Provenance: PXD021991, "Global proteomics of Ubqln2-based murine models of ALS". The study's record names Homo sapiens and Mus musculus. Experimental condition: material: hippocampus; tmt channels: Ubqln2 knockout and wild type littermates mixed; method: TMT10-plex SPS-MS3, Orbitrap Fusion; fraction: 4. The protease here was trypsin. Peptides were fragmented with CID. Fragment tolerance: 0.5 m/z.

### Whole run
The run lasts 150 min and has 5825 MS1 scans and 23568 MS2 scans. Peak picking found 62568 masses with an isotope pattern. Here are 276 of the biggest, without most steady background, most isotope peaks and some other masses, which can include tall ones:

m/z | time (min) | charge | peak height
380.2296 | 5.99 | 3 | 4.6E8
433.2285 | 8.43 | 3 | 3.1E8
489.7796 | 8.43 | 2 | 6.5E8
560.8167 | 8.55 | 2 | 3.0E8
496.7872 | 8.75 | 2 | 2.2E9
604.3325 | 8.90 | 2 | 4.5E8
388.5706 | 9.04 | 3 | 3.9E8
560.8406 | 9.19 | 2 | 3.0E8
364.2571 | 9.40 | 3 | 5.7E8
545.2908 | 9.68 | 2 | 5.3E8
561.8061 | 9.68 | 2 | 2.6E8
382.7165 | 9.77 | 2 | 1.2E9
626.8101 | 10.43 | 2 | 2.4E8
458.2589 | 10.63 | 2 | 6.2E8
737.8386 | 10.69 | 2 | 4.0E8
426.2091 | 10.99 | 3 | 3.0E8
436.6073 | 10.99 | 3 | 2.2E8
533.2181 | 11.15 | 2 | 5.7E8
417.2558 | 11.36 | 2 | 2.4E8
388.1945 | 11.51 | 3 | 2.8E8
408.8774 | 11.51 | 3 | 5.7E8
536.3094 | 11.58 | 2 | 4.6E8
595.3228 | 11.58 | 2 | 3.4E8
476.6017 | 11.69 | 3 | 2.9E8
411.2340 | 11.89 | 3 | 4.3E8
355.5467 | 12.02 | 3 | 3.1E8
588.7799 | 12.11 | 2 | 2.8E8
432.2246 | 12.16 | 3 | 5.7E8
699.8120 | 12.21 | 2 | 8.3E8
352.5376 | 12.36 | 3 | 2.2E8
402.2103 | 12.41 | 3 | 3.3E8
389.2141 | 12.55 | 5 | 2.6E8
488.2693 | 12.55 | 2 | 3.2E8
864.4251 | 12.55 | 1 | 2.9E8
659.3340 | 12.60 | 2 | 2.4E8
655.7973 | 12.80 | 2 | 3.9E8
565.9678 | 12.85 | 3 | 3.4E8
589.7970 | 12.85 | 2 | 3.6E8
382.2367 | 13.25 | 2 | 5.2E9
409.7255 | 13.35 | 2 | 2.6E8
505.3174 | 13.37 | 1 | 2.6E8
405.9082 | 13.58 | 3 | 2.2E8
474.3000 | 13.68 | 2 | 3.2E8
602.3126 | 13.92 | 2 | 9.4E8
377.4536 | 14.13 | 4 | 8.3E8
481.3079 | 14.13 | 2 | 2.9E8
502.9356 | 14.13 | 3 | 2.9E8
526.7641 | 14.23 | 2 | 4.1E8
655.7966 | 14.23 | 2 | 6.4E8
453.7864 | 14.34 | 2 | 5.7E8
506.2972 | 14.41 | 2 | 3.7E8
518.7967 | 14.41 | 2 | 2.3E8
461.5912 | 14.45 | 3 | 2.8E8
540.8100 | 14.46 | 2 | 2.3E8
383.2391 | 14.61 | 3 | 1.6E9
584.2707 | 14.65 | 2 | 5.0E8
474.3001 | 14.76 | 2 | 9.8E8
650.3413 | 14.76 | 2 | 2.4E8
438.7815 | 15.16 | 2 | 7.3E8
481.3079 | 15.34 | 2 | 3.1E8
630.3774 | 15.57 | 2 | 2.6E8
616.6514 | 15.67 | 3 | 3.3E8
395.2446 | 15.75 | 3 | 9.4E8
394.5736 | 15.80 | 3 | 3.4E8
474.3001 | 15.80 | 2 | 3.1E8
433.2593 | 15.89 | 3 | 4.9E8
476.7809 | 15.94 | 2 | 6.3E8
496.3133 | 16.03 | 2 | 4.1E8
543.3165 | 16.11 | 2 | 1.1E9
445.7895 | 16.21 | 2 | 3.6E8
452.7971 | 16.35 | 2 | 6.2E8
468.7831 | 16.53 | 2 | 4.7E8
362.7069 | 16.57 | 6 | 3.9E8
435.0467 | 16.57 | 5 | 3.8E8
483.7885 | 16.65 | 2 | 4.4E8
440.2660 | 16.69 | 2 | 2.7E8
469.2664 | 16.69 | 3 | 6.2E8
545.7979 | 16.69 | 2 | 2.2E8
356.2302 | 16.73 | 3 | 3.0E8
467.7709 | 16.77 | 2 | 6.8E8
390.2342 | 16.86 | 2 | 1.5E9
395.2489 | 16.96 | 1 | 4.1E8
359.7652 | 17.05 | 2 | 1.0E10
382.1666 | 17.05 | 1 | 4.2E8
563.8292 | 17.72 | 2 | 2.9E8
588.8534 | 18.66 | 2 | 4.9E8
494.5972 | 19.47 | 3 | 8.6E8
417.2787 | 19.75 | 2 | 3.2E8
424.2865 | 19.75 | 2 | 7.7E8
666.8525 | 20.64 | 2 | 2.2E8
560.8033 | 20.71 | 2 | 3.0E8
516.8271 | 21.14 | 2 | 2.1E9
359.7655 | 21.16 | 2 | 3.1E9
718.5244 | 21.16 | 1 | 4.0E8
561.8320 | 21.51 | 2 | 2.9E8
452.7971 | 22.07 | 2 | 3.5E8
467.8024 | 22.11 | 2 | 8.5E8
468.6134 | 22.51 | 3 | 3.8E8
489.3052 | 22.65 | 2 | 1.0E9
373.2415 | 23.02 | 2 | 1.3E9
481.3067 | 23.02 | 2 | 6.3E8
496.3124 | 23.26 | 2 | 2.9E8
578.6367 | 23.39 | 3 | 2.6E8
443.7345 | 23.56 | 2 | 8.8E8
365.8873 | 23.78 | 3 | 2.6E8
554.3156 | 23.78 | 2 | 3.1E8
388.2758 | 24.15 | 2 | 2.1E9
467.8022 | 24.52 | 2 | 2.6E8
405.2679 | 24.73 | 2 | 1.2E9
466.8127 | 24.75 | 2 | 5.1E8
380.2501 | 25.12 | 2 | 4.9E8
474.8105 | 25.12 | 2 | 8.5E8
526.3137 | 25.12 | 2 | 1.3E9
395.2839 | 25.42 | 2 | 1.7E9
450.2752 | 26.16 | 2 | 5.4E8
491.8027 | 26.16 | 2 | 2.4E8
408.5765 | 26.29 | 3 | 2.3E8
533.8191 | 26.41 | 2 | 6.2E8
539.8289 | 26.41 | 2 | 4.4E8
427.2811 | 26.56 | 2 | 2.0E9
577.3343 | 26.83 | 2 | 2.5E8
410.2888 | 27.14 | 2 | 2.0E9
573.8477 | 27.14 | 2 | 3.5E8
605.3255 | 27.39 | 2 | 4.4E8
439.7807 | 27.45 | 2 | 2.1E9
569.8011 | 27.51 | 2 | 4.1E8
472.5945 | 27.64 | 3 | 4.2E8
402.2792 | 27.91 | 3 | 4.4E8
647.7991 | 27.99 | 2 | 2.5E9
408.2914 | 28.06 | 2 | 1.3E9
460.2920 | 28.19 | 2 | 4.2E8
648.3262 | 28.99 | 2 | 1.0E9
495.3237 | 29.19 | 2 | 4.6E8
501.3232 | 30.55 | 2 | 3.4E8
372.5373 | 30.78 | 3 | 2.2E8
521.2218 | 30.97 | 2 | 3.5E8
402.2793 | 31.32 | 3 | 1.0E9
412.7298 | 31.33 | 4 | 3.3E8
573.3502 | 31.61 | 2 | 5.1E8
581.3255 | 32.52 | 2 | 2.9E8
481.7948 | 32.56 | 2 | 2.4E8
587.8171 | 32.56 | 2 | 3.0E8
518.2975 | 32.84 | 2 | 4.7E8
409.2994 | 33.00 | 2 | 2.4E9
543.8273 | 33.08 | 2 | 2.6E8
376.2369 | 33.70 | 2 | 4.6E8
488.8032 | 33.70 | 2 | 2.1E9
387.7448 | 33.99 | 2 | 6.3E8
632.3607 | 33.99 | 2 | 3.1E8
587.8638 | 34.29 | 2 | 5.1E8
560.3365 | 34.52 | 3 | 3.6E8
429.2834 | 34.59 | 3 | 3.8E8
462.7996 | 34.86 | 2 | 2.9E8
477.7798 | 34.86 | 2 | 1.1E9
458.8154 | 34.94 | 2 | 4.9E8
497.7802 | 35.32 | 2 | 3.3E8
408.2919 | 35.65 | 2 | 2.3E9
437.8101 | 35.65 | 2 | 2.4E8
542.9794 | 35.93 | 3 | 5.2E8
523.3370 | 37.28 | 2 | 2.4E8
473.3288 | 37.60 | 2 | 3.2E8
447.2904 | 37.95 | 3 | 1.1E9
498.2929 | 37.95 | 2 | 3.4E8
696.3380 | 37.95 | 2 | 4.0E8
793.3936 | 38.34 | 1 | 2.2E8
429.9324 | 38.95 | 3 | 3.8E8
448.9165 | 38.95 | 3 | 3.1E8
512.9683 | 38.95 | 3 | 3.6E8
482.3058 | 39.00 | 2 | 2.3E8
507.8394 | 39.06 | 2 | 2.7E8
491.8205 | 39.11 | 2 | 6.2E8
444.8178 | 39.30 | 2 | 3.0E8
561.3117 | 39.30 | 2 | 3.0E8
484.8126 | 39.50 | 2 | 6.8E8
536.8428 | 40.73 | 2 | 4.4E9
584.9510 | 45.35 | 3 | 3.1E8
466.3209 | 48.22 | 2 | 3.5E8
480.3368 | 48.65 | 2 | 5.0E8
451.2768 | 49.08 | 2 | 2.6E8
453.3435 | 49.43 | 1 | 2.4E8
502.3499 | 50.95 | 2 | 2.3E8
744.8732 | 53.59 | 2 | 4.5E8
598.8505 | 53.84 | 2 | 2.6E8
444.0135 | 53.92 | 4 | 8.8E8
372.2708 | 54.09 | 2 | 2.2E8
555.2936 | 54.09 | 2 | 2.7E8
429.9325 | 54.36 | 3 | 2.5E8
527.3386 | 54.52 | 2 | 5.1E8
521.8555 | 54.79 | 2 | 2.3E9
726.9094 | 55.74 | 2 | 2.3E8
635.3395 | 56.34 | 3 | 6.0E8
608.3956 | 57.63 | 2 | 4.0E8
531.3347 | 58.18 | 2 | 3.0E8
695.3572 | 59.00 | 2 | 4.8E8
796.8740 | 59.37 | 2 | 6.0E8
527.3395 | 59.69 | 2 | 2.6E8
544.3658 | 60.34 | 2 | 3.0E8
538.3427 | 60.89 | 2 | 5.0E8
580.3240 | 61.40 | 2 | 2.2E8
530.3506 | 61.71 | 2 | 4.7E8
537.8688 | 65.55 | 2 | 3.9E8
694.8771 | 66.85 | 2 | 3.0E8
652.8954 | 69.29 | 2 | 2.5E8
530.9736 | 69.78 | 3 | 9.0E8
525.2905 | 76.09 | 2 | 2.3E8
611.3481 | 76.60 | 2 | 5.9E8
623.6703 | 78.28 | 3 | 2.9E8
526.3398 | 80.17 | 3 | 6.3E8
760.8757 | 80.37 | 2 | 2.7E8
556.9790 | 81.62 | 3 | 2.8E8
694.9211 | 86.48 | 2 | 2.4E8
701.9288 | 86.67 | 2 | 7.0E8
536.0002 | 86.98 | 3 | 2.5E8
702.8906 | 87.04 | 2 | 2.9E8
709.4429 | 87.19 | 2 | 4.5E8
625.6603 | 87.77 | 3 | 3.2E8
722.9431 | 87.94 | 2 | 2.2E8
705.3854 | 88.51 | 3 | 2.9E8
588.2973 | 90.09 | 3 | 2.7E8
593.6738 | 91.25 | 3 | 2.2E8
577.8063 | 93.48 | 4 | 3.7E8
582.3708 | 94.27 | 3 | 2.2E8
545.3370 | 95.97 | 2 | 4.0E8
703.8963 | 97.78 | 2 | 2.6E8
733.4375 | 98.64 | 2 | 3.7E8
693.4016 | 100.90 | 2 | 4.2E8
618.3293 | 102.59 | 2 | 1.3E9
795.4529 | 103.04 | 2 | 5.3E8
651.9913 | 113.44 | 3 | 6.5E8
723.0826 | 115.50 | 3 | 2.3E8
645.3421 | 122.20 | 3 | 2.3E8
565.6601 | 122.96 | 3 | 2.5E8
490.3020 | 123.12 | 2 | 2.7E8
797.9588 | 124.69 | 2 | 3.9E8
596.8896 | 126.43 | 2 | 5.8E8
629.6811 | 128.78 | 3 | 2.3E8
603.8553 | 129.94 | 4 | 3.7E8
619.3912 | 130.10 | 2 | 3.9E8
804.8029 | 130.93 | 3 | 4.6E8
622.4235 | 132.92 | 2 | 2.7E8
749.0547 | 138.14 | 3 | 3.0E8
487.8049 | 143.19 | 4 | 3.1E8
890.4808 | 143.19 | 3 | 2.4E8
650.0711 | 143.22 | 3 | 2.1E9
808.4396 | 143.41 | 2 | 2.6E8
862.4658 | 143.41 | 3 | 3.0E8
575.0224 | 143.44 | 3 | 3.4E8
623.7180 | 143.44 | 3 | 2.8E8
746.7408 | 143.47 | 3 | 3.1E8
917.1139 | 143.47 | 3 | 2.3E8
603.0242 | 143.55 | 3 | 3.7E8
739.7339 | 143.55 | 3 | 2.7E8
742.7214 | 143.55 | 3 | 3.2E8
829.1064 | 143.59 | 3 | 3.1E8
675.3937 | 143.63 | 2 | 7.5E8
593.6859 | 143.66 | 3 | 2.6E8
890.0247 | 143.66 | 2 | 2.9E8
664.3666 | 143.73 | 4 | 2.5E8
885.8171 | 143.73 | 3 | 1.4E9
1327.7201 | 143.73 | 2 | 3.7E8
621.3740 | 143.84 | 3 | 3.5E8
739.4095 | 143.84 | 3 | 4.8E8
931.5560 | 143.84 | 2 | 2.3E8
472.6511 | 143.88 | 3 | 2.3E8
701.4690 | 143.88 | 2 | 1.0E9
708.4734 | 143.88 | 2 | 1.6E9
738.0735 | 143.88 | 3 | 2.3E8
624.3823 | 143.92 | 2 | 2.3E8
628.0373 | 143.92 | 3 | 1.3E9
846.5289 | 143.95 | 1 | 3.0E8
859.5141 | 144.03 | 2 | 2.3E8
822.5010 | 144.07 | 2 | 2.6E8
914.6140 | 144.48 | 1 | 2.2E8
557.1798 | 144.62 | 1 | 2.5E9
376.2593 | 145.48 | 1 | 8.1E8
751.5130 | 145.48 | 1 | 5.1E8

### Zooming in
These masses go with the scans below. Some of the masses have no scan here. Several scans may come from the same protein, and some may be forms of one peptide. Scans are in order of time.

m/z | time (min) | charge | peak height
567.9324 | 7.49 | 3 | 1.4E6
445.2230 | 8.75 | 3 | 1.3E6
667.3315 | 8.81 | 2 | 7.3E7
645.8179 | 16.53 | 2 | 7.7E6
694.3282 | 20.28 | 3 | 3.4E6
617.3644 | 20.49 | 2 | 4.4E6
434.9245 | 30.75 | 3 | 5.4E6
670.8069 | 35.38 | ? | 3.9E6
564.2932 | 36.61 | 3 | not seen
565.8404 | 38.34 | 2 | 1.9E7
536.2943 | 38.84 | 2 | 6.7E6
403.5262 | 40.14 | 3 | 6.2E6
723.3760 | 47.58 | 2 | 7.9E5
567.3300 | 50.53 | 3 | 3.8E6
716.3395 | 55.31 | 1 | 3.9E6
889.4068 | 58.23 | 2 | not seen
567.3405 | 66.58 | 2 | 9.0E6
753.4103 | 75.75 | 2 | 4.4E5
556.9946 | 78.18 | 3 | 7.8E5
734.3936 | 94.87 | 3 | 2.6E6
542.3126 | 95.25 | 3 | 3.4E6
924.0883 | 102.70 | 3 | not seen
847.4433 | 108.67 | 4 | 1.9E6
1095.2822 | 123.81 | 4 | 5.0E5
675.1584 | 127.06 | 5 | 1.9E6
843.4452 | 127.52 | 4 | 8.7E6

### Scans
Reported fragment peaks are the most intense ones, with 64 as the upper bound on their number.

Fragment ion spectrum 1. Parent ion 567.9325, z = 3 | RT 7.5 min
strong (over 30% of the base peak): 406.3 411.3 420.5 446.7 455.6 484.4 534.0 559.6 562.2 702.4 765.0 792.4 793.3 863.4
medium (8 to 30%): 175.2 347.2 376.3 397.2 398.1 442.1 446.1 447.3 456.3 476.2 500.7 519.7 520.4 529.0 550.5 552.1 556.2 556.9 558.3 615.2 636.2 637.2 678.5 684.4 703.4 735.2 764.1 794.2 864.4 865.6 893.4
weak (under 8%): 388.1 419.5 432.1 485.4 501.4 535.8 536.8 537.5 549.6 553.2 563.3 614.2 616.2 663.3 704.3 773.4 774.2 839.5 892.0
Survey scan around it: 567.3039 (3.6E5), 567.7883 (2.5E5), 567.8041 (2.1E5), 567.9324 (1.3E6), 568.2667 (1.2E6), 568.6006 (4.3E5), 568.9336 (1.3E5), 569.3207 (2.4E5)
Interpreted peaks: 175.2 y1 +R; 347.2 y3 +GD; 476.2 y4 +E; 636.2 y5 +C[Carbamidomethyl]; 735.2 y6 +V; 792.4 y7 +G; 863.4 y8 +A; 432.1 y8++; 500.7 y9++ +H; 406.3 y12+++ +AGS; 558.3 b3 +[TMT6plex]-EQA; 615.2 b4 +G; 702.4 b5 +S; 839.5 b6 +H; 420.5 b6++; 455.6 b7++ +A; 484.4 b8++ +G; 534.0 b9++ +V; 678.5 b11++ +C[Carbamidomethyl]E; 663.3 y13-H2O++; 684.4 b5-H2O; 446.7 b7-H2O++; 562.2 p-H2O+++; 616.2 b4 isotope; 637.2 y5 isotope; 703.4 b5 isotope; 793.3 y7 isotope; 864.4 y8 isotope
Putative IDs:
- [TMT6plex]-EQAGSHAGVC[Carbamidomethyl]EGDR | 0.99
Protein: Isoform 2 of SH2B adapter protein 1 (Sh2b1, Q91ZM2-2)

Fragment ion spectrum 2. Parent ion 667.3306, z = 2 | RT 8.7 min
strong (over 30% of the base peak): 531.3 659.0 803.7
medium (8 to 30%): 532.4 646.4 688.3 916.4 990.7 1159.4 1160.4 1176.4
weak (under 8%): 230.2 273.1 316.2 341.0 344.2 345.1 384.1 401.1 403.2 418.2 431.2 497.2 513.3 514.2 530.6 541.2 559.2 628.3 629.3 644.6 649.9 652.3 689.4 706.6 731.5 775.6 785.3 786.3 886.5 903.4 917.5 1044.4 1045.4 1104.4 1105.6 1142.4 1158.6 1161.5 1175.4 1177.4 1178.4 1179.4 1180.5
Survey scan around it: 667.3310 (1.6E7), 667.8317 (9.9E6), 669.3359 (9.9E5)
Interpreted peaks: 531.3 y4; 646.4 y5 +D; 903.4 y7 +QE; 990.7 y8 +S; 344.2 b1 +[TMT6plex]-N; 431.2 b2 +S; 559.2 b3 +Q; 688.3 b4 +E; 916.4 b6 +DL; 1044.4 b7 +Q; 1159.4 b8 +D; 514.2 y4-NH3; 786.3 b5-NH3; 1142.4 b8-NH3; 532.4 y4 isotope; 689.4 b4 isotope; 917.5 b6 isotope; 1045.4 b7 isotope; 1160.4 b8 isotope
Putative IDs:
- [TMT6plex]-NSQEDLQDR | 0.99
Protein: Transcription elongation factor A protein-like 3 (Tceal3, Q8R0A5) (or a close relative)

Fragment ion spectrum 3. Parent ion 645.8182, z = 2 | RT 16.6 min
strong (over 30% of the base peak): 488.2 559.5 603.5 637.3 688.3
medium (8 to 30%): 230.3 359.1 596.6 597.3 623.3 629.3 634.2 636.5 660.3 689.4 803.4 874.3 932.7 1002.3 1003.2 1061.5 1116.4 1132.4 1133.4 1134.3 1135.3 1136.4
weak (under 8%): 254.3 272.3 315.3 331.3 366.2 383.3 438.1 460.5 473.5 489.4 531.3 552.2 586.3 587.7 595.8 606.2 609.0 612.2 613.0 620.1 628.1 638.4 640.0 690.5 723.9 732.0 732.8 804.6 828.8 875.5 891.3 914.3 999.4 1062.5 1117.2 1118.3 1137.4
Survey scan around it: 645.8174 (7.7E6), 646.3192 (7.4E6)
Interpreted peaks: 603.5 y4; 803.4 y6 +AE; 359.1 b1 +[TMT6plex]-E; 488.2 b2 +E; 559.5 b3 +A; 688.3 b4 +E; 874.3 b5 +W; 1002.3 b6 +Q; 1116.4 b7 +N; 586.3 y4-NH3; 914.3 y7-H2O; 531.3 a3; 660.3 a4; 636.5 p-H2O++; 689.4 b4 isotope; 875.5 b5 isotope; 1003.2 b6 isotope; 1117.2 b7 isotope
Putative IDs:
- [TMT6plex]-EEAEWQNR | 0.99
Protein: E3 ubiquitin-protein ligase LRSAM1 (Lrsam1, Q80ZI6)

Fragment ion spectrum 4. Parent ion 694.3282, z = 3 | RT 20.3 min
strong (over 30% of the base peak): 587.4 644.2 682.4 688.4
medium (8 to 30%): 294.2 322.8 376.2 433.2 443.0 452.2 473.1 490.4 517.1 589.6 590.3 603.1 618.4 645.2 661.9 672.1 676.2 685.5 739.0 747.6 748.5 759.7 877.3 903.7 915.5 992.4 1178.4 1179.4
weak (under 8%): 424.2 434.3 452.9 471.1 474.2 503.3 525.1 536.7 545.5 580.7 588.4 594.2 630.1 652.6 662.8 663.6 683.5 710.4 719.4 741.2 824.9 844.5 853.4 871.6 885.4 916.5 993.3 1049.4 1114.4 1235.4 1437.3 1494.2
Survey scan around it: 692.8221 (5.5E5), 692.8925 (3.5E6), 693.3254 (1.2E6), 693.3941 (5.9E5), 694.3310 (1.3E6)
Interpreted peaks: 376.2 y1 +K[TMT6plex]; 433.2 y2 +G; 490.4 y3 +G; 587.4 y4 +P; 294.2 y4++; 644.2 y5 +G; 322.8 y5++; 452.2 y8++ +GSD; 517.1 y9++ +E; 545.5 y10++ +G; 603.1 y11++ +D; 503.3 b3 +[TMT6plex]-DSA; 590.3 b4 +S; 877.3 b7 +SAE; 992.4 b8 +D; 1049.4 b9 +G; 1178.4 b10 +E; 589.6 b10++; 1235.4 b11 +G; 618.4 b11++; 661.9 b12++ +S; 719.4 b13++ +D; 747.6 b14++ +G; 824.9 b16++ +PG; 853.4 b17++ +G; 473.1 y3-NH3; 885.4 y8-H2O; 580.7 b10-H2O++; 710.4 b13-H2O++; 739.0 b14-H2O++; 844.5 b17-H2O++; 688.4 p-H2O+++; 434.3 y2 isotope; 474.2 y3-NH3 isotope; 588.4 y4 isotope; 645.2 y5 isotope; 993.3 b8 isotope; 1179.4 b10 isotope
Putative IDs:
- [TMT6plex]-DSASSAEDGEGSDGPGGK[TMT6plex] | 0.99
Protein: Sterile alpha motif domain-containing protein 14 (Samd14, Q8K070)

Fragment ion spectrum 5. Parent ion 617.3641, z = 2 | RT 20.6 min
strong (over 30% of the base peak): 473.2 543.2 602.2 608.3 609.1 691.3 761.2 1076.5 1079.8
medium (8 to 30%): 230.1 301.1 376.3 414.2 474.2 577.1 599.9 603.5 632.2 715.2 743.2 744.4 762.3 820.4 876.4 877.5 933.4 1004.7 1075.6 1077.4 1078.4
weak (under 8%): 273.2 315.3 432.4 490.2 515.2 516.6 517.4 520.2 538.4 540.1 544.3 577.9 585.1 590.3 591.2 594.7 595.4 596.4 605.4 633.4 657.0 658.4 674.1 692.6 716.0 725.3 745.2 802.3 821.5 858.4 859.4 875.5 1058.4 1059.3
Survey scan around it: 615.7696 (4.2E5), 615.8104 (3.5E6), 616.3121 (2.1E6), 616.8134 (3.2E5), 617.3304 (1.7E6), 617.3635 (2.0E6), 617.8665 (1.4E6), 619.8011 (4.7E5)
Interpreted peaks: 376.3 y1 +K[TMT6plex]; 490.2 y2 +N; 691.3 y4 +NS; 820.4 y5 +E; 933.4 y6 +L; 301.1 b1 +[TMT6plex]-A; 414.2 b2 +L; 543.2 b3 +E; 744.4 b5 +NS; 858.4 b6 +N; 802.3 y5-H2O; 273.2 a1; 515.2 a3; 608.3 p-H2O++; 544.3 b3 isotope; 745.2 b5 isotope; 821.5 y5 isotope
Putative IDs:
- [TMT6plex]-ALENSNK[TMT6plex] | 0.99
Protein: Girdin (Ccdc88a, Q5SNZ0)

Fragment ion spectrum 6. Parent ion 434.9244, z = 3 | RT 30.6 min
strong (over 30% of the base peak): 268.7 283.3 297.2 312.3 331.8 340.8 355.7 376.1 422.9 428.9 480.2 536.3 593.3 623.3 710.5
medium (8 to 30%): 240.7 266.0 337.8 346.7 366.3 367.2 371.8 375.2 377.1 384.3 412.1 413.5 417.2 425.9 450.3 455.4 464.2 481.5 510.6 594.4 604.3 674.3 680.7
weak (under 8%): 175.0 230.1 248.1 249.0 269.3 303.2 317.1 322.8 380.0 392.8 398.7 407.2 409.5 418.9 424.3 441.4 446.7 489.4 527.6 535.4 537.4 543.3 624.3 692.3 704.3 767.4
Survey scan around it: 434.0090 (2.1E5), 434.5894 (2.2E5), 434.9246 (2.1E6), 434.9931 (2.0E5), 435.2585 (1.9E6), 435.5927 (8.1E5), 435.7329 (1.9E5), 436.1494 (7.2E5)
Interpreted peaks: 376.1 y1 +K[TMT6plex]; 536.3 y2 +C[Carbamidomethyl]; 268.7 y2++; 623.3 y3 +S; 312.3 y3++; 710.5 y4 +S; 355.7 y4++; 412.1 y5++ +I; 367.2 b1 +[TMT6plex]-H; 480.2 b2 +L; 240.7 b2++; 593.3 b3 +I; 297.2 b3++; 340.8 b4++ +S; 767.4 b5 +S; 384.3 b5++; 464.2 b6++ +C[Carbamidomethyl]; 692.3 y4-H2O; 346.7 y4-H2O++; 331.8 b4-H2O++; 375.2 b5-H2O++; 455.4 b6-H2O++; 428.9 p-H2O+++; 377.1 y1 isotope; 537.4 y2 isotope; 594.4 b3 isotope; 624.3 y3 isotope
Putative IDs:
- [TMT6plex]-HLISSC[Carbamidomethyl]K[TMT6plex] | 0.99
Protein: Sorbin and SH3 domain-containing protein 2 (Sorbs2, Q3UTJ2)

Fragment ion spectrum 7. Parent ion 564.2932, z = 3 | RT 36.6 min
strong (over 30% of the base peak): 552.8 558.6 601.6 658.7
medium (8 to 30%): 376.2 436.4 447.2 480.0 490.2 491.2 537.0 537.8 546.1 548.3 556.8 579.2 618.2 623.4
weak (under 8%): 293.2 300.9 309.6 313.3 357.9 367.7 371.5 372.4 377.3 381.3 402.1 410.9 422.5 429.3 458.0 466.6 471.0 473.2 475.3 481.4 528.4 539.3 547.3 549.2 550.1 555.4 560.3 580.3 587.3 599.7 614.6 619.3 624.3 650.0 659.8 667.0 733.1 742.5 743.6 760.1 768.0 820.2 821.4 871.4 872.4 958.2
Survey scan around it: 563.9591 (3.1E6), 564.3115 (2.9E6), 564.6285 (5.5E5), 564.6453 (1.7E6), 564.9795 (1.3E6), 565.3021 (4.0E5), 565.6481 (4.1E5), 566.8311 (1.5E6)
Interpreted peaks: 490.2 y4; 410.9 y7++ +SNE; 623.4 y11++; 871.4 b6; 436.4 b6++; 480.0 b7++ +S; 537.0 b8++ +N; 601.6 b9++ +E; 558.6 p-H2O+++; 491.2 y4 isotope
Putative IDs:
- [TMT6plex]-SEPQSLSNEALMR | 0.90
Protein: Diablo IAP-binding mitochondrial protein (Diablo, Q9JIQ3)

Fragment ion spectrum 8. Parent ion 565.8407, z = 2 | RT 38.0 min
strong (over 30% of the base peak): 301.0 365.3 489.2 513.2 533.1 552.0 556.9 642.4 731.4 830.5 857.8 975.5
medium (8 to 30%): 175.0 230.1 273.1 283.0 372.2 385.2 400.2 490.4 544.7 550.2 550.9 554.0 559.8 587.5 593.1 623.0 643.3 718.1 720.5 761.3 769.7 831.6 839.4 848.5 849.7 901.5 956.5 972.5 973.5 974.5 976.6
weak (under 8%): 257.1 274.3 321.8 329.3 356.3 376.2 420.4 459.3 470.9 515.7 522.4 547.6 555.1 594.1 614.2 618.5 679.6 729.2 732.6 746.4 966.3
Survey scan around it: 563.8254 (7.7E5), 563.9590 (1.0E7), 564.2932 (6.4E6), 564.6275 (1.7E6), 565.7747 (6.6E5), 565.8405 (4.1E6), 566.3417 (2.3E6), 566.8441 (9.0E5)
Interpreted peaks: 175.0 y1 +R; 489.2 y4 +SQV; 731.4 y6 +LE; 830.5 y7 +V; 301.0 b1 +[TMT6plex]-A; 400.2 b2 +V; 513.2 b3 +L; 642.4 b4 +E; 956.5 b7 +SQV; 257.1 y2-NH3; 385.2 y3-NH3; 839.4 b6-H2O; 273.1 a1; 372.2 a2; 556.9 p-H2O++; 490.4 y4 isotope; 643.3 b4 isotope; 831.6 y7 isotope
Putative IDs:
- [TMT6plex]-AVLESQVR | 0.99
Protein: Cytospin-B (Specc1, Q5SXY1)

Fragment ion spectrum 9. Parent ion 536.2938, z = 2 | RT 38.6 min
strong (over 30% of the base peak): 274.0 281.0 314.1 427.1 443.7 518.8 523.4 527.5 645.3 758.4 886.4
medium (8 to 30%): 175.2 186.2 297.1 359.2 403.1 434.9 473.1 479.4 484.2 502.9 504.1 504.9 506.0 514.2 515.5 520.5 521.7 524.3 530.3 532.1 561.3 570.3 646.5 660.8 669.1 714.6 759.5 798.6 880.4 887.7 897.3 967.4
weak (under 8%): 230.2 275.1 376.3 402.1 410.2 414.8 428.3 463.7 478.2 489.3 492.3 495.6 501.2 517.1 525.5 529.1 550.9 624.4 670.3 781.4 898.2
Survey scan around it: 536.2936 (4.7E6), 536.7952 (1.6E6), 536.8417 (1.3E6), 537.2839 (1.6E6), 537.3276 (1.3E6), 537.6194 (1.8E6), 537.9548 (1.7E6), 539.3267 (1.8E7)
Interpreted peaks: 175.2 y1 +R; 403.1 y3 +VE; 532.1 y4 +E; 645.3 y5 +I; 758.4 y6 +L; 314.1 b2 +[Acetyl]-DR; 427.1 b3 +L; 669.1 b5 +IE; 897.3 b7 +VE; 297.1 b2-NH3; 410.2 b3-NH3; 880.4 b7-NH3; 527.5 p-H2O++; 428.3 b3 isotope; 759.5 y6 isotope; 898.2 b7 isotope
Putative IDs:
- [Acetyl]-DRLIEVER | 0.95
- [Acetyl]-DRLIEEVR | 0.05
The order of two neighbouring residues is in doubt.
Protein: Girdin (Ccdc88a, Q5SNZ0)

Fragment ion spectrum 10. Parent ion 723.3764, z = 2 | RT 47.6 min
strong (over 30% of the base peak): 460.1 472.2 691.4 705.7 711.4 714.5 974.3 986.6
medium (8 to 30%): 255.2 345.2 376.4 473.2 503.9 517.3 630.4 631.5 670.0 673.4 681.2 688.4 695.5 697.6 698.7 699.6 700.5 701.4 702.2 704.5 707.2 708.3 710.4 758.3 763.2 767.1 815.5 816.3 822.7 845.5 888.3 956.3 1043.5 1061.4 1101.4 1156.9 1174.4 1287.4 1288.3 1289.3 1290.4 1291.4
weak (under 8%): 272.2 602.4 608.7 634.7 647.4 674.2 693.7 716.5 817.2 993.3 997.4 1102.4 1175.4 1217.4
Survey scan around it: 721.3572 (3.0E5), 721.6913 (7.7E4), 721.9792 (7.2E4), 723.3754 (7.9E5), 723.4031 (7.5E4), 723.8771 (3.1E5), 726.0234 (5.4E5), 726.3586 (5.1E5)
Interpreted peaks: 272.2 y2 +PR; 472.2 y4 +SL; 816.3 y7 +QSE; 986.6 y9 +GI; 1101.4 y10 +D; 345.2 b1 +[TMT6plex]-D; 460.1 b2 +D; 758.3 b5 +GIQ; 974.3 b7 +SE; 1061.4 b8 +S; 1174.4 b9 +L; 956.3 b7-H2O; 1043.5 b8-H2O; 602.4 a4; 714.5 p-H2O++; 473.2 y4 isotope; 817.2 y7 isotope; 1102.4 y10 isotope; 1175.4 b9 isotope
Putative IDs:
- [TMT6plex]-DDGIQSESLPR | 0.99
Protein: Tau-tubulin kinase 2 (Ttbk2, Q3UVR3)

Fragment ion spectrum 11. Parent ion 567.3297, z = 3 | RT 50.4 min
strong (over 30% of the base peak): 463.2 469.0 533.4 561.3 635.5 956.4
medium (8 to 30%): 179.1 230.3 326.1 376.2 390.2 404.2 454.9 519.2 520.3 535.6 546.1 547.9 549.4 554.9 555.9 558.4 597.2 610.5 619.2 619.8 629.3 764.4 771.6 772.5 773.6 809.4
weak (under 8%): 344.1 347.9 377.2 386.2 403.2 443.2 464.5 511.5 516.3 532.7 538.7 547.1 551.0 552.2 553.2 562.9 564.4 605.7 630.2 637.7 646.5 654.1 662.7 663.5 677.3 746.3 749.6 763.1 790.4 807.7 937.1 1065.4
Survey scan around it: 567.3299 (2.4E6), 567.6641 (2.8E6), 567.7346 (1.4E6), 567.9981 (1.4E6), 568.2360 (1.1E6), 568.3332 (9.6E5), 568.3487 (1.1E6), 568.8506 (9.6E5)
Interpreted peaks: 376.2 y1 +K[TMT6plex]; 463.2 y2 +S; 564.4 y3 +T; 635.5 y4 +A; 764.4 y5 +E; 629.3 y10++; 386.2 b1 +[TMT6plex]-R; 443.2 b2 +G; 347.9 b5++ +PPG; 404.2 b6++ +L; 469.0 b7++ +E; 1065.4 b8 +E; 533.4 b8++; 619.8 b10++ +AT; 662.7 b11++ +S; 746.3 y5-H2O; 677.3 b5-NH3; 610.5 b10-H2O++; 561.3 p-H2O+++; 377.2 y1 isotope
Putative IDs:
- [TMT6plex]-RGPPGLEEATSK[TMT6plex] | 0.99
Protein: Ubiquitin carboxyl-terminal hydrolase 19 (Usp19, Q3UJD6)

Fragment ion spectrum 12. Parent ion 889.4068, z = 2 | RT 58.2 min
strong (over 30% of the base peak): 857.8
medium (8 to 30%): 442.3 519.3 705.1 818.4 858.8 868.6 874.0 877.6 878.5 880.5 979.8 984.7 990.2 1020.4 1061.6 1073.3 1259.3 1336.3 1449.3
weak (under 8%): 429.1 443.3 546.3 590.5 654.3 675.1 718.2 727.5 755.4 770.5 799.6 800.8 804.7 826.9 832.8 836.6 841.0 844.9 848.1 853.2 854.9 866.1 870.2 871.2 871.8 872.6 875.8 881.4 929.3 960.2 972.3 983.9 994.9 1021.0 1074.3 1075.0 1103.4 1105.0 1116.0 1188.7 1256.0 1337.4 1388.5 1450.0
Interpreted peaks: 442.3 y4; 960.2 y8; 1073.3 y9 +I; 1259.3 y11 +AD; 1388.5 y12 +E; 519.3 b2 +[TMT6plex]-C[Carbamidomethyl]E; 705.1 b4 +AD; 818.4 b5 +I; 1336.3 b9; 1449.3 b10 +I; 880.5 p-H2O++; 1074.3 y9 isotope; 1337.4 b9 isotope
Putative IDs:
- [TMT6plex]-C[Carbamidomethyl]EADINEC[Carbamidomethyl]DIPGR | 0.99
Protein: Neurogenic locus notch homolog protein 2 (Notch2, O35516)

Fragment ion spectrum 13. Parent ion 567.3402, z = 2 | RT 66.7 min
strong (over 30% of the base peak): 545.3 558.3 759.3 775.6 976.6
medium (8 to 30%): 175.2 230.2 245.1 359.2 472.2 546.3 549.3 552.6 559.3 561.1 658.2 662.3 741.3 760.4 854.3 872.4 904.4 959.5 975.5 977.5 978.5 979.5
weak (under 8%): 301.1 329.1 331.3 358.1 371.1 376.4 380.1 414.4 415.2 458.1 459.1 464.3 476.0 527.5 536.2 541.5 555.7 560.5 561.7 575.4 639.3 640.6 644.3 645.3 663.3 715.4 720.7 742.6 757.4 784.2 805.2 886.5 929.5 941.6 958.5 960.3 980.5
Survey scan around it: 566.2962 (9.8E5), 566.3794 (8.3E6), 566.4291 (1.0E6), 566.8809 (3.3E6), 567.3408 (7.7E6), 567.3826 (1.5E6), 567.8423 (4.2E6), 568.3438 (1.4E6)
Interpreted peaks: 175.2 y1 +R; 575.4 y5; 662.3 y6 +S; 775.6 y7 +L; 359.2 b1 +[TMT6plex]-E; 472.2 b2 +L; 658.2 b4 +SV; 759.3 b5 +T; 872.4 b6 +I; 959.5 b7 +S; 245.1 y2-NH3; 358.1 y3-NH3; 644.3 y6-H2O; 757.4 y7-H2O; 741.3 b5-H2O; 331.3 a1; 558.3 p-H2O++; 663.3 y6 isotope; 760.4 b5 isotope; 960.3 b7 isotope
Putative IDs:
- [TMT6plex]-ELSVTISR | 0.99
Protein: Cytospin-B (Specc1, Q5SXY1)

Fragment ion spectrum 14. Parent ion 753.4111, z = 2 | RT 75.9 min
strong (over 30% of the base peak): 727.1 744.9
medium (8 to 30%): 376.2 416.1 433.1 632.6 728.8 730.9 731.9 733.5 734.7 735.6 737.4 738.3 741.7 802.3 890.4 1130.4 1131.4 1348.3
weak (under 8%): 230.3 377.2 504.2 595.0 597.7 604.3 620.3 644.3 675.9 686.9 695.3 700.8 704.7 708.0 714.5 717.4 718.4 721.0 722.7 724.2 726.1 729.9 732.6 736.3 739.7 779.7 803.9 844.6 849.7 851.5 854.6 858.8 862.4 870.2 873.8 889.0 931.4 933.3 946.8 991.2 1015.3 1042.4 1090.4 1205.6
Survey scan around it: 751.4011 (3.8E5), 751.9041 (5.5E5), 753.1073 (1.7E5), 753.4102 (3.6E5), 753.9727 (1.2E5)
Interpreted peaks: 376.2 y1 +K[TMT6plex]; 604.3 y3 +LD; 733.5 y4 +E; 862.4 y5 +E; 1090.4 y7 +VE; 1205.6 y8 +D; 416.1 b2 +[TMT6plex]-AD; 644.3 b4 +VE; 1015.3 b7 +EEL; 1130.4 b8 +D; 744.9 p-H2O++; 1131.4 b8 isotope
Putative IDs:
- [TMT6plex]-ADVEEELDK[TMT6plex] | 0.99
Protein: Ankyrin repeat domain-containing protein 11 (Ankrd11, E9Q4F7)

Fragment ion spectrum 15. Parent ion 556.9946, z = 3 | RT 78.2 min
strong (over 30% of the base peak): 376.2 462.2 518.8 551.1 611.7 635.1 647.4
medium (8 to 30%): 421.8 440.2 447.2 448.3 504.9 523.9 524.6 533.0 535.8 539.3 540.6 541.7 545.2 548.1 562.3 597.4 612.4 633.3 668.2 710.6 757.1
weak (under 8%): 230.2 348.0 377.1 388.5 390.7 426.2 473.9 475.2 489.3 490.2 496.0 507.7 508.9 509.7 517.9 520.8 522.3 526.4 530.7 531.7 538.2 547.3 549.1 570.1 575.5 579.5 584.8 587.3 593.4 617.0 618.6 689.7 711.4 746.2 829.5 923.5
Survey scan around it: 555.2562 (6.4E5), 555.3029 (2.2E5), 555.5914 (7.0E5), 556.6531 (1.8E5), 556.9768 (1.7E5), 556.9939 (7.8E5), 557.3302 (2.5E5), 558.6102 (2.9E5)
Interpreted peaks: 376.2 y1 +K[TMT6plex]; 447.2 y2 +A; 562.3 y3 +D; 633.3 y4 +A; 923.5 b6; 462.2 b6++; 518.8 b7++ +L; 611.7 b9++ +AD; 647.4 b10++ +A; 545.2 y3-NH3 or b8-H2O++; 551.1 p-H2O+++; 377.1 y1 isotope; 448.3 y2 isotope
Putative IDs:
- [TMT6plex]-QHLSVELADAK[TMT6plex] | 0.98
Protein: Girdin (Ccdc88a, Q5SNZ0)

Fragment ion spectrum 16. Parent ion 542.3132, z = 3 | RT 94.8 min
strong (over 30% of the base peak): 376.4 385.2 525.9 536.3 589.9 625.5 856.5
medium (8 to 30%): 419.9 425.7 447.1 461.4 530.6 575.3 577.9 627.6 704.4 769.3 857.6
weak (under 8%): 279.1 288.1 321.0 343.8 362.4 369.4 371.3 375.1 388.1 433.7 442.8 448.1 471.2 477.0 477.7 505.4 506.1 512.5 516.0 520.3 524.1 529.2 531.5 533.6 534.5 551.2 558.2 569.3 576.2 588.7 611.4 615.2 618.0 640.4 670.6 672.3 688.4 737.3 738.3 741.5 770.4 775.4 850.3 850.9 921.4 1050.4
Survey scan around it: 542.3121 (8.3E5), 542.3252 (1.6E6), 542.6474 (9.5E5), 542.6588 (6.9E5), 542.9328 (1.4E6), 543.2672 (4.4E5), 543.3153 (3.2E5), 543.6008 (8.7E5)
Interpreted peaks: 471.2 y4; 558.2 y5 +S; 615.2 y6 +G; 672.3 y7 +G; 769.3 y8 +P; 385.2 y8++; 442.8 y9++ +D; 640.4 b4; 741.5 b5 +T; 856.5 b6 +D; 577.9 b10++; 536.3 p-H2O+++; 770.4 y8 isotope; 857.6 b6 isotope
Putative IDs:
- [TMT6plex]-LLLATDPGGSPAQR | 0.99
Protein: Alpha-tubulin N-acetyltransferase 1 (Atat1, Q8K341)

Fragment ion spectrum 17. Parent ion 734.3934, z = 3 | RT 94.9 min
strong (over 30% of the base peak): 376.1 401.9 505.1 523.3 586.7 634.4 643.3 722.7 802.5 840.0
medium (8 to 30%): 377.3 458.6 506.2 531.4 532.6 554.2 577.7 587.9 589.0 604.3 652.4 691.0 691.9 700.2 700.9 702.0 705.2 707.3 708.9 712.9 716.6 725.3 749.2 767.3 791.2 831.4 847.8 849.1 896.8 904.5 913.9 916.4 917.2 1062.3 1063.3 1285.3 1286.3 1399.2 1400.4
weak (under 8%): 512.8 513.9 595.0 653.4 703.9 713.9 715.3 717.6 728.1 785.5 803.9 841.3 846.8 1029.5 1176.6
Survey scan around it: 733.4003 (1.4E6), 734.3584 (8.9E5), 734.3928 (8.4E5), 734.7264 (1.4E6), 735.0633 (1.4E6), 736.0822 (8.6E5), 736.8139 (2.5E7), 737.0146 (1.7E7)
Interpreted peaks: 376.1 y1 +K[TMT6plex]; 505.1 y2 +E; 604.3 y3 +V; 705.2 y4 +T; 802.5 y5 +P; 401.9 y5++; 916.4 y6 +N; 458.6 y6++; 1029.5 y7 +L; 767.3 y11++; 554.2 b3 +[TMT6plex]-NPI; 586.7 b8++; 1285.3 b9 +L; 643.3 b9++; 700.2 b10++ +N; 749.2 b11++ +P; 849.1 b13++ +TV; 913.9 b14++ +E; 577.7 b8-H2O++; 634.4 b9-H2O++; 840.0 b13-H2O++; 904.5 b14-H2O++; 377.3 y1 isotope; 506.2 y2 isotope; 1286.3 b9 isotope
Putative IDs:
- [TMT6plex]-NPIDQC[Carbamidomethyl]NTLNPTVEK[TMT6plex] | 0.99
Protein: Cornichon family AMPA receptor auxiliary protein 1 (Cnih1, D6RGU4)

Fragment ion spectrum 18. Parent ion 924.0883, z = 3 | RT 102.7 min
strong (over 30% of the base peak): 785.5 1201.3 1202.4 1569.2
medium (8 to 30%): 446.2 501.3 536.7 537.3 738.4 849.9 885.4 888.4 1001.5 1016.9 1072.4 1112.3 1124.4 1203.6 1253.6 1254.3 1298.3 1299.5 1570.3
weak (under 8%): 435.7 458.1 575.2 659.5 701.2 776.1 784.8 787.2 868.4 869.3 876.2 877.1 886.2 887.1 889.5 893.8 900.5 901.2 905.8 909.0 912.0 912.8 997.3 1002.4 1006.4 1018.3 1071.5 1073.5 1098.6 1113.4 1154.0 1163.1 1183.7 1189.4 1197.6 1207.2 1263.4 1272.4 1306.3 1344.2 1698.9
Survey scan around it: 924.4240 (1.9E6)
Interpreted peaks: 446.2 y4; 575.2 y5 +E; 738.4 y6 +Y; 997.3 y8 +QM; 1112.3 y9 +D; 1272.4 y10 +C[Carbamidomethyl]; 1569.2 y13 +PEA; 785.5 y13++; 849.9 y14++ +E; 885.4 y15++ +A; 888.4 b6; 1001.5 b7 +I; 501.3 b7++; 1072.4 b8 +A; 536.7 b8++; 1201.3 b9 +E; 1016.9 b16++; 1098.6 b17++ +Y; 1163.1 b18++ +E; 1154.0 b18-H2O++; 1254.3 y10-H2O or b20-H2O++; 1298.3 b21++ or b10; 889.5 b6 isotope; 1002.4 b7 isotope; 1073.5 b8 isotope; 1202.4 b9 isotope; 1570.3 y13 isotope
Putative IDs:
- [TMT6plex]-EGENTQIAEPEAC[Carbamidomethyl]DQMYESLAR | 0.99
Protein: Ubiquinol-cytochrome c reductase complex assembly factor 2 (Uqcc2, Q9CQY6)

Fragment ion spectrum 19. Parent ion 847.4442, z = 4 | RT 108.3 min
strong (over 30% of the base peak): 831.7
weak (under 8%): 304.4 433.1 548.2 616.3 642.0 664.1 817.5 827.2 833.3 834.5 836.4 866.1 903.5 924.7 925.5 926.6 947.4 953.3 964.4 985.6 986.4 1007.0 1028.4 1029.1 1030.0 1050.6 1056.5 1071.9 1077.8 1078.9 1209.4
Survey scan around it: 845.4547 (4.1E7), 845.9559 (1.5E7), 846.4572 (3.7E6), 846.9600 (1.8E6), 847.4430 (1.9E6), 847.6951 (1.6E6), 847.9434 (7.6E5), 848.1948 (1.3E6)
Interpreted peaks: 548.2 y4; 926.6 b16++; 947.4 b23+++; 985.6 b24+++ +D; 1071.9 b26+++ +EE
Putative IDs:
- [TMT6plex]-AVSEVVRPASTPPIM[Oxidation]ASAIK[TMT6plex]DEDDEER | 0.90
Protein: SRC kinase signaling inhibitor 1 (Srcin1, Q9QWI6)

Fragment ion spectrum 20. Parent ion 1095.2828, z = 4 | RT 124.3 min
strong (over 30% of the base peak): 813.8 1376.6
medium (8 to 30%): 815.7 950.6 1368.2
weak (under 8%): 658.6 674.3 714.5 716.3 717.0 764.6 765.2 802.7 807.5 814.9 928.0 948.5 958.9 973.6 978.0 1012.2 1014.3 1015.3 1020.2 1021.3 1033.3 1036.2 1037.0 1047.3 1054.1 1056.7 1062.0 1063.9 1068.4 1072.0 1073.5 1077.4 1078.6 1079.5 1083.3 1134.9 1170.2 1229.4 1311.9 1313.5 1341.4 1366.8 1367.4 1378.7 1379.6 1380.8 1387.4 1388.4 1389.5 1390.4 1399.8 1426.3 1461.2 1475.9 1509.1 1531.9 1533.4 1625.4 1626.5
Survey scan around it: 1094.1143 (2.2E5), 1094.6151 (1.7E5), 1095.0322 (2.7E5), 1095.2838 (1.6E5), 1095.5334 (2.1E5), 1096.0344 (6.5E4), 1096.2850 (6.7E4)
Interpreted peaks: 813.8 y12++; 714.5 b6; 1376.6 b24++
Putative IDs:
- [TMT6plex]-AAEAAASAYYNPGNPHNVYM[Oxidation]PTSQPPPPPYYPPEDK[TMT6plex] at M+2 | 0.40
- [TMT6plex]-AAEAAASAYYN[Deamidated]PGNPHNVYM[Oxidation]PTSQPPPPPYYPPEDK[TMT6plex] at M+1 | 0.05
The extra dalton could be deamidation or an isotope peak.
Protein: WW domain-binding protein 2 (Wbp2, P97765), if the peptide is right

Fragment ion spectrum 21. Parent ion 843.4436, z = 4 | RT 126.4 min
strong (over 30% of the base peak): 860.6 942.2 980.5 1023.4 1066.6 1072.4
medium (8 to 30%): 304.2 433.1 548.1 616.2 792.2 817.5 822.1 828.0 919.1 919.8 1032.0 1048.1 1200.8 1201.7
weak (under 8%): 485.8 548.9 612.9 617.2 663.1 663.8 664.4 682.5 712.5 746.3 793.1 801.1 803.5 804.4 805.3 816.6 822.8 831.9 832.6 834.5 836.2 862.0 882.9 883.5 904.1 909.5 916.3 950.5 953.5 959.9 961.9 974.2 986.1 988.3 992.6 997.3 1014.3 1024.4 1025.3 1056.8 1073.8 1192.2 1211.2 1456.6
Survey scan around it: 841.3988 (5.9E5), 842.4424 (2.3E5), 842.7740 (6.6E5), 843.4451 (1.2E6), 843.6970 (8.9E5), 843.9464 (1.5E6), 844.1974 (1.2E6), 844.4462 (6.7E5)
Relative to scan 19, this peptide measures about 16.00 Da lighter. The peaks in common include scan 19's y4. Shifted by that mass, divided by the ion's charge: scan 19's b23+++ to 942.2, b24+++ to 980.5, b26+++ to 1066.6.
Interpreted peaks: 304.2 y2 +ER; 433.1 y3 +E; 548.1 y4 +D; 663.1 y5 +D; 792.2 y6 +E; 1200.8 y20++; 616.2 b4; 485.8 b7++ +VVR; 663.8 b11++; 712.5 b12++ +P; 817.5 b14++ +PI; 882.9 b15++ +M; 961.9 b17++ +AS; 822.1 b20+++ +AIK[TMT6plex]; 942.2 b23+++ +DED; 980.5 b24+++ +D; 1066.6 b26+++ +EE; 860.6 b21+++ or y13-H2O++; 1023.4 y16++ or b25+++; 548.9 y4 isotope; 793.1 y6 isotope
Putative IDs:
- [TMT6plex]-AVSEVVRPASTPPIMASAIK[TMT6plex]DEDDEER | 0.99
Protein: SRC kinase signaling inhibitor 1 (Srcin1, Q9QWI6)

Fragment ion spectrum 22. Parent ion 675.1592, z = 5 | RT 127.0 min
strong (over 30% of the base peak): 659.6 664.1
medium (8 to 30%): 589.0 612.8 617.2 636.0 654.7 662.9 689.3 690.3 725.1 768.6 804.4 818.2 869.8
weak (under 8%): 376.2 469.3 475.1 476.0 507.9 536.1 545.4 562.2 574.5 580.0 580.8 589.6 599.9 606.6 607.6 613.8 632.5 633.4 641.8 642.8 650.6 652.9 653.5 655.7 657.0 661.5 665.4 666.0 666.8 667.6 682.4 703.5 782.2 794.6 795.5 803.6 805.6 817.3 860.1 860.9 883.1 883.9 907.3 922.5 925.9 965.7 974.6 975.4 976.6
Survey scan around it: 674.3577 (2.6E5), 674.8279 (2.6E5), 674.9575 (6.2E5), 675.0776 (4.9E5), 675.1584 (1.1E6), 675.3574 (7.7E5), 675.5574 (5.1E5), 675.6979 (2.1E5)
Interpreted peaks: 907.3 y7; 689.3 y9++ +IK[TMT6plex]; 725.1 y10++ +A; 768.6 y11++ +S; 804.4 y12++ +A; 869.8 y13++ +M; 664.1 b11++; 883.1 b15++; 469.3 b3-H2O
Putative IDs:
- [TMT6plex]-AVSEVVRPASTPPIMASAIK[TMT6plex]DEDDEER at M+1 | 0.99
Protein: SRC kinase signaling inhibitor 1 (Srcin1, Q9QWI6)

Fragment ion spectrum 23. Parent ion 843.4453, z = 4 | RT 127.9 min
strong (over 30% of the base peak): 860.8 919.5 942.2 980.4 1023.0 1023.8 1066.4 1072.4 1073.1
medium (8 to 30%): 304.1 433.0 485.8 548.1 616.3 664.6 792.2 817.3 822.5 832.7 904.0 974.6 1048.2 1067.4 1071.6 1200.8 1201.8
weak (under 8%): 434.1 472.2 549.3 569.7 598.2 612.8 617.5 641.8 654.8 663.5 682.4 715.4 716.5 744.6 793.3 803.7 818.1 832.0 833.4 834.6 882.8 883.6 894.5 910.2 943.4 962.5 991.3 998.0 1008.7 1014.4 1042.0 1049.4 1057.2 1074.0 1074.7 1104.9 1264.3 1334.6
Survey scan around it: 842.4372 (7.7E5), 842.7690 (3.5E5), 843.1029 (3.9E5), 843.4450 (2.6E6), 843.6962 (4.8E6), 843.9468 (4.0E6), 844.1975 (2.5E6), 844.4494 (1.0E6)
The same precursor as scan 21, but 2 min later. Recurring here: scan 21's b23+++, b24+++, b26+++, y2, y3, y4, y6 and y20++.
Interpreted peaks: 304.1 y2 +ER; 433.0 y3 +E; 548.1 y4 +D; 792.2 y6 +ED; 974.6 y15++; 1023.0 y16++ +P; 1073.1 y17++ +T; 1200.8 y20++ +PAS; 919.5 y23+++ +VVR; 616.3 b4; 715.4 b5 +V; 485.8 b7++ +VR; 569.7 b9++ +PA; 817.3 b14++; 882.8 b15++ +M; 822.5 b20+++; 942.2 b23+++ +DED; 980.4 b24+++ +D; 1066.4 b26+++ +EE; 598.2 b4-H2O; 549.3 y4 isotope; 617.5 b4 isotope; 793.3 y6 isotope
Putative IDs:
- [TMT6plex]-AVSEVVRPASTPPIMASAIK[TMT6plex]DEDDEER | 0.99
Protein: SRC kinase signaling inhibitor 1 (Srcin1, Q9QWI6)

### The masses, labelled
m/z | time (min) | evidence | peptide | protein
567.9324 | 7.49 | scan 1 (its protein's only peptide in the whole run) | [TMT6plex]-EQAGSHAGVC[Carbamidomethyl]EGDR | Sh2b1 (rests on one peptide)
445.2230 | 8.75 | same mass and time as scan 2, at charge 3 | [TMT6plex]-NSQEDLQDR | Tceal3 (or a close relative)
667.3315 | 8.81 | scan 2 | [TMT6plex]-NSQEDLQDR | Tceal3 (or a close relative)
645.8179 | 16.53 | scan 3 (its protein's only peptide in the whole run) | [TMT6plex]-EEAEWQNR | Lrsam1 (rests on one peptide)
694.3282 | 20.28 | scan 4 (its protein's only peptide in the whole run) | [TMT6plex]-DSASSAEDGEGSDGPGGK[TMT6plex] | Samd14 (rests on one peptide)
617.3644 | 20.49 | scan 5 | [TMT6plex]-ALENSNK[TMT6plex] | Ccdc88a
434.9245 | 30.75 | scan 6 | [TMT6plex]-HLISSC[Carbamidomethyl]K[TMT6plex] | Sorbs2
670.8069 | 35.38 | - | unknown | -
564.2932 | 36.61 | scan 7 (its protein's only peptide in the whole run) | [TMT6plex]-SEPQSLSNEALMR | Diablo (rests on one peptide)
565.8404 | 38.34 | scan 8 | [TMT6plex]-AVLESQVR | Specc1
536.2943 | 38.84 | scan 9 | [Acetyl]-DRLIEVER | Ccdc88a
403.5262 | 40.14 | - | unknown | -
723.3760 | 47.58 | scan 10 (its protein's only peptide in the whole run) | [TMT6plex]-DDGIQSESLPR | Ttbk2 (rests on one peptide)
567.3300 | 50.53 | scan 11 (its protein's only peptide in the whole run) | [TMT6plex]-RGPPGLEEATSK[TMT6plex] | Usp19 (rests on one peptide)
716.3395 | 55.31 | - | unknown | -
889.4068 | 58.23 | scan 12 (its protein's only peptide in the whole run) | [TMT6plex]-C[Carbamidomethyl]EADINEC[Carbamidomethyl]DIPGR | Notch2 (rests on one peptide)
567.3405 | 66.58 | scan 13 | [TMT6plex]-ELSVTISR | Specc1
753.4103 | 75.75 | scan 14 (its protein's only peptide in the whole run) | [TMT6plex]-ADVEEELDK[TMT6plex] | Ankrd11 (rests on one peptide)
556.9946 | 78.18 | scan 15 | [TMT6plex]-QHLSVELADAK[TMT6plex] | Ccdc88a
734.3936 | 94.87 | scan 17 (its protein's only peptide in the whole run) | [TMT6plex]-NPIDQC[Carbamidomethyl]NTLNPTVEK[TMT6plex] | Cnih1 (rests on one peptide)
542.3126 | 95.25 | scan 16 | [TMT6plex]-LLLATDPGGSPAQR | Atat1
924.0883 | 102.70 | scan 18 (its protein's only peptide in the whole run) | [TMT6plex]-EGENTQIAEPEAC[Carbamidomethyl]DQMYESLAR | Uqcc2 (rests on one peptide)
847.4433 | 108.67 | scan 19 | [TMT6plex]-AVSEVVRPASTPPIM[Oxidation]ASAIK[TMT6plex]DEDDEER | Srcin1
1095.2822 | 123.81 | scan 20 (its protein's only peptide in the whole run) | [TMT6plex]-AAEAAASAYYNPGNPHNVYM[Oxidation]PTSQPPPPPYYPPEDK[TMT6plex] at M+2 (only a guess) | Wbp2, if the peptide is right (rests on one peptide)
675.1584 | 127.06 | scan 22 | [TMT6plex]-AVSEVVRPASTPPIMASAIK[TMT6plex]DEDDEER at M+1 | Srcin1
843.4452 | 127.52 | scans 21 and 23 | [TMT6plex]-AVSEVVRPASTPPIMASAIK[TMT6plex]DEDDEER | Srcin1

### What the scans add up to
- Scans 5, 9 and 15: 3 peptides of Girdin (Ccdc88a, Q5SNZ0). These scans cover residues 247-257, 771-777 and 1046-1053 of its 1873 residues.
- Scans 8 and 13: 2 peptides of Cytospin-B (Specc1, Q5SXY1). These scans cover residues 109-116 and 163-170 of its 1067 residues.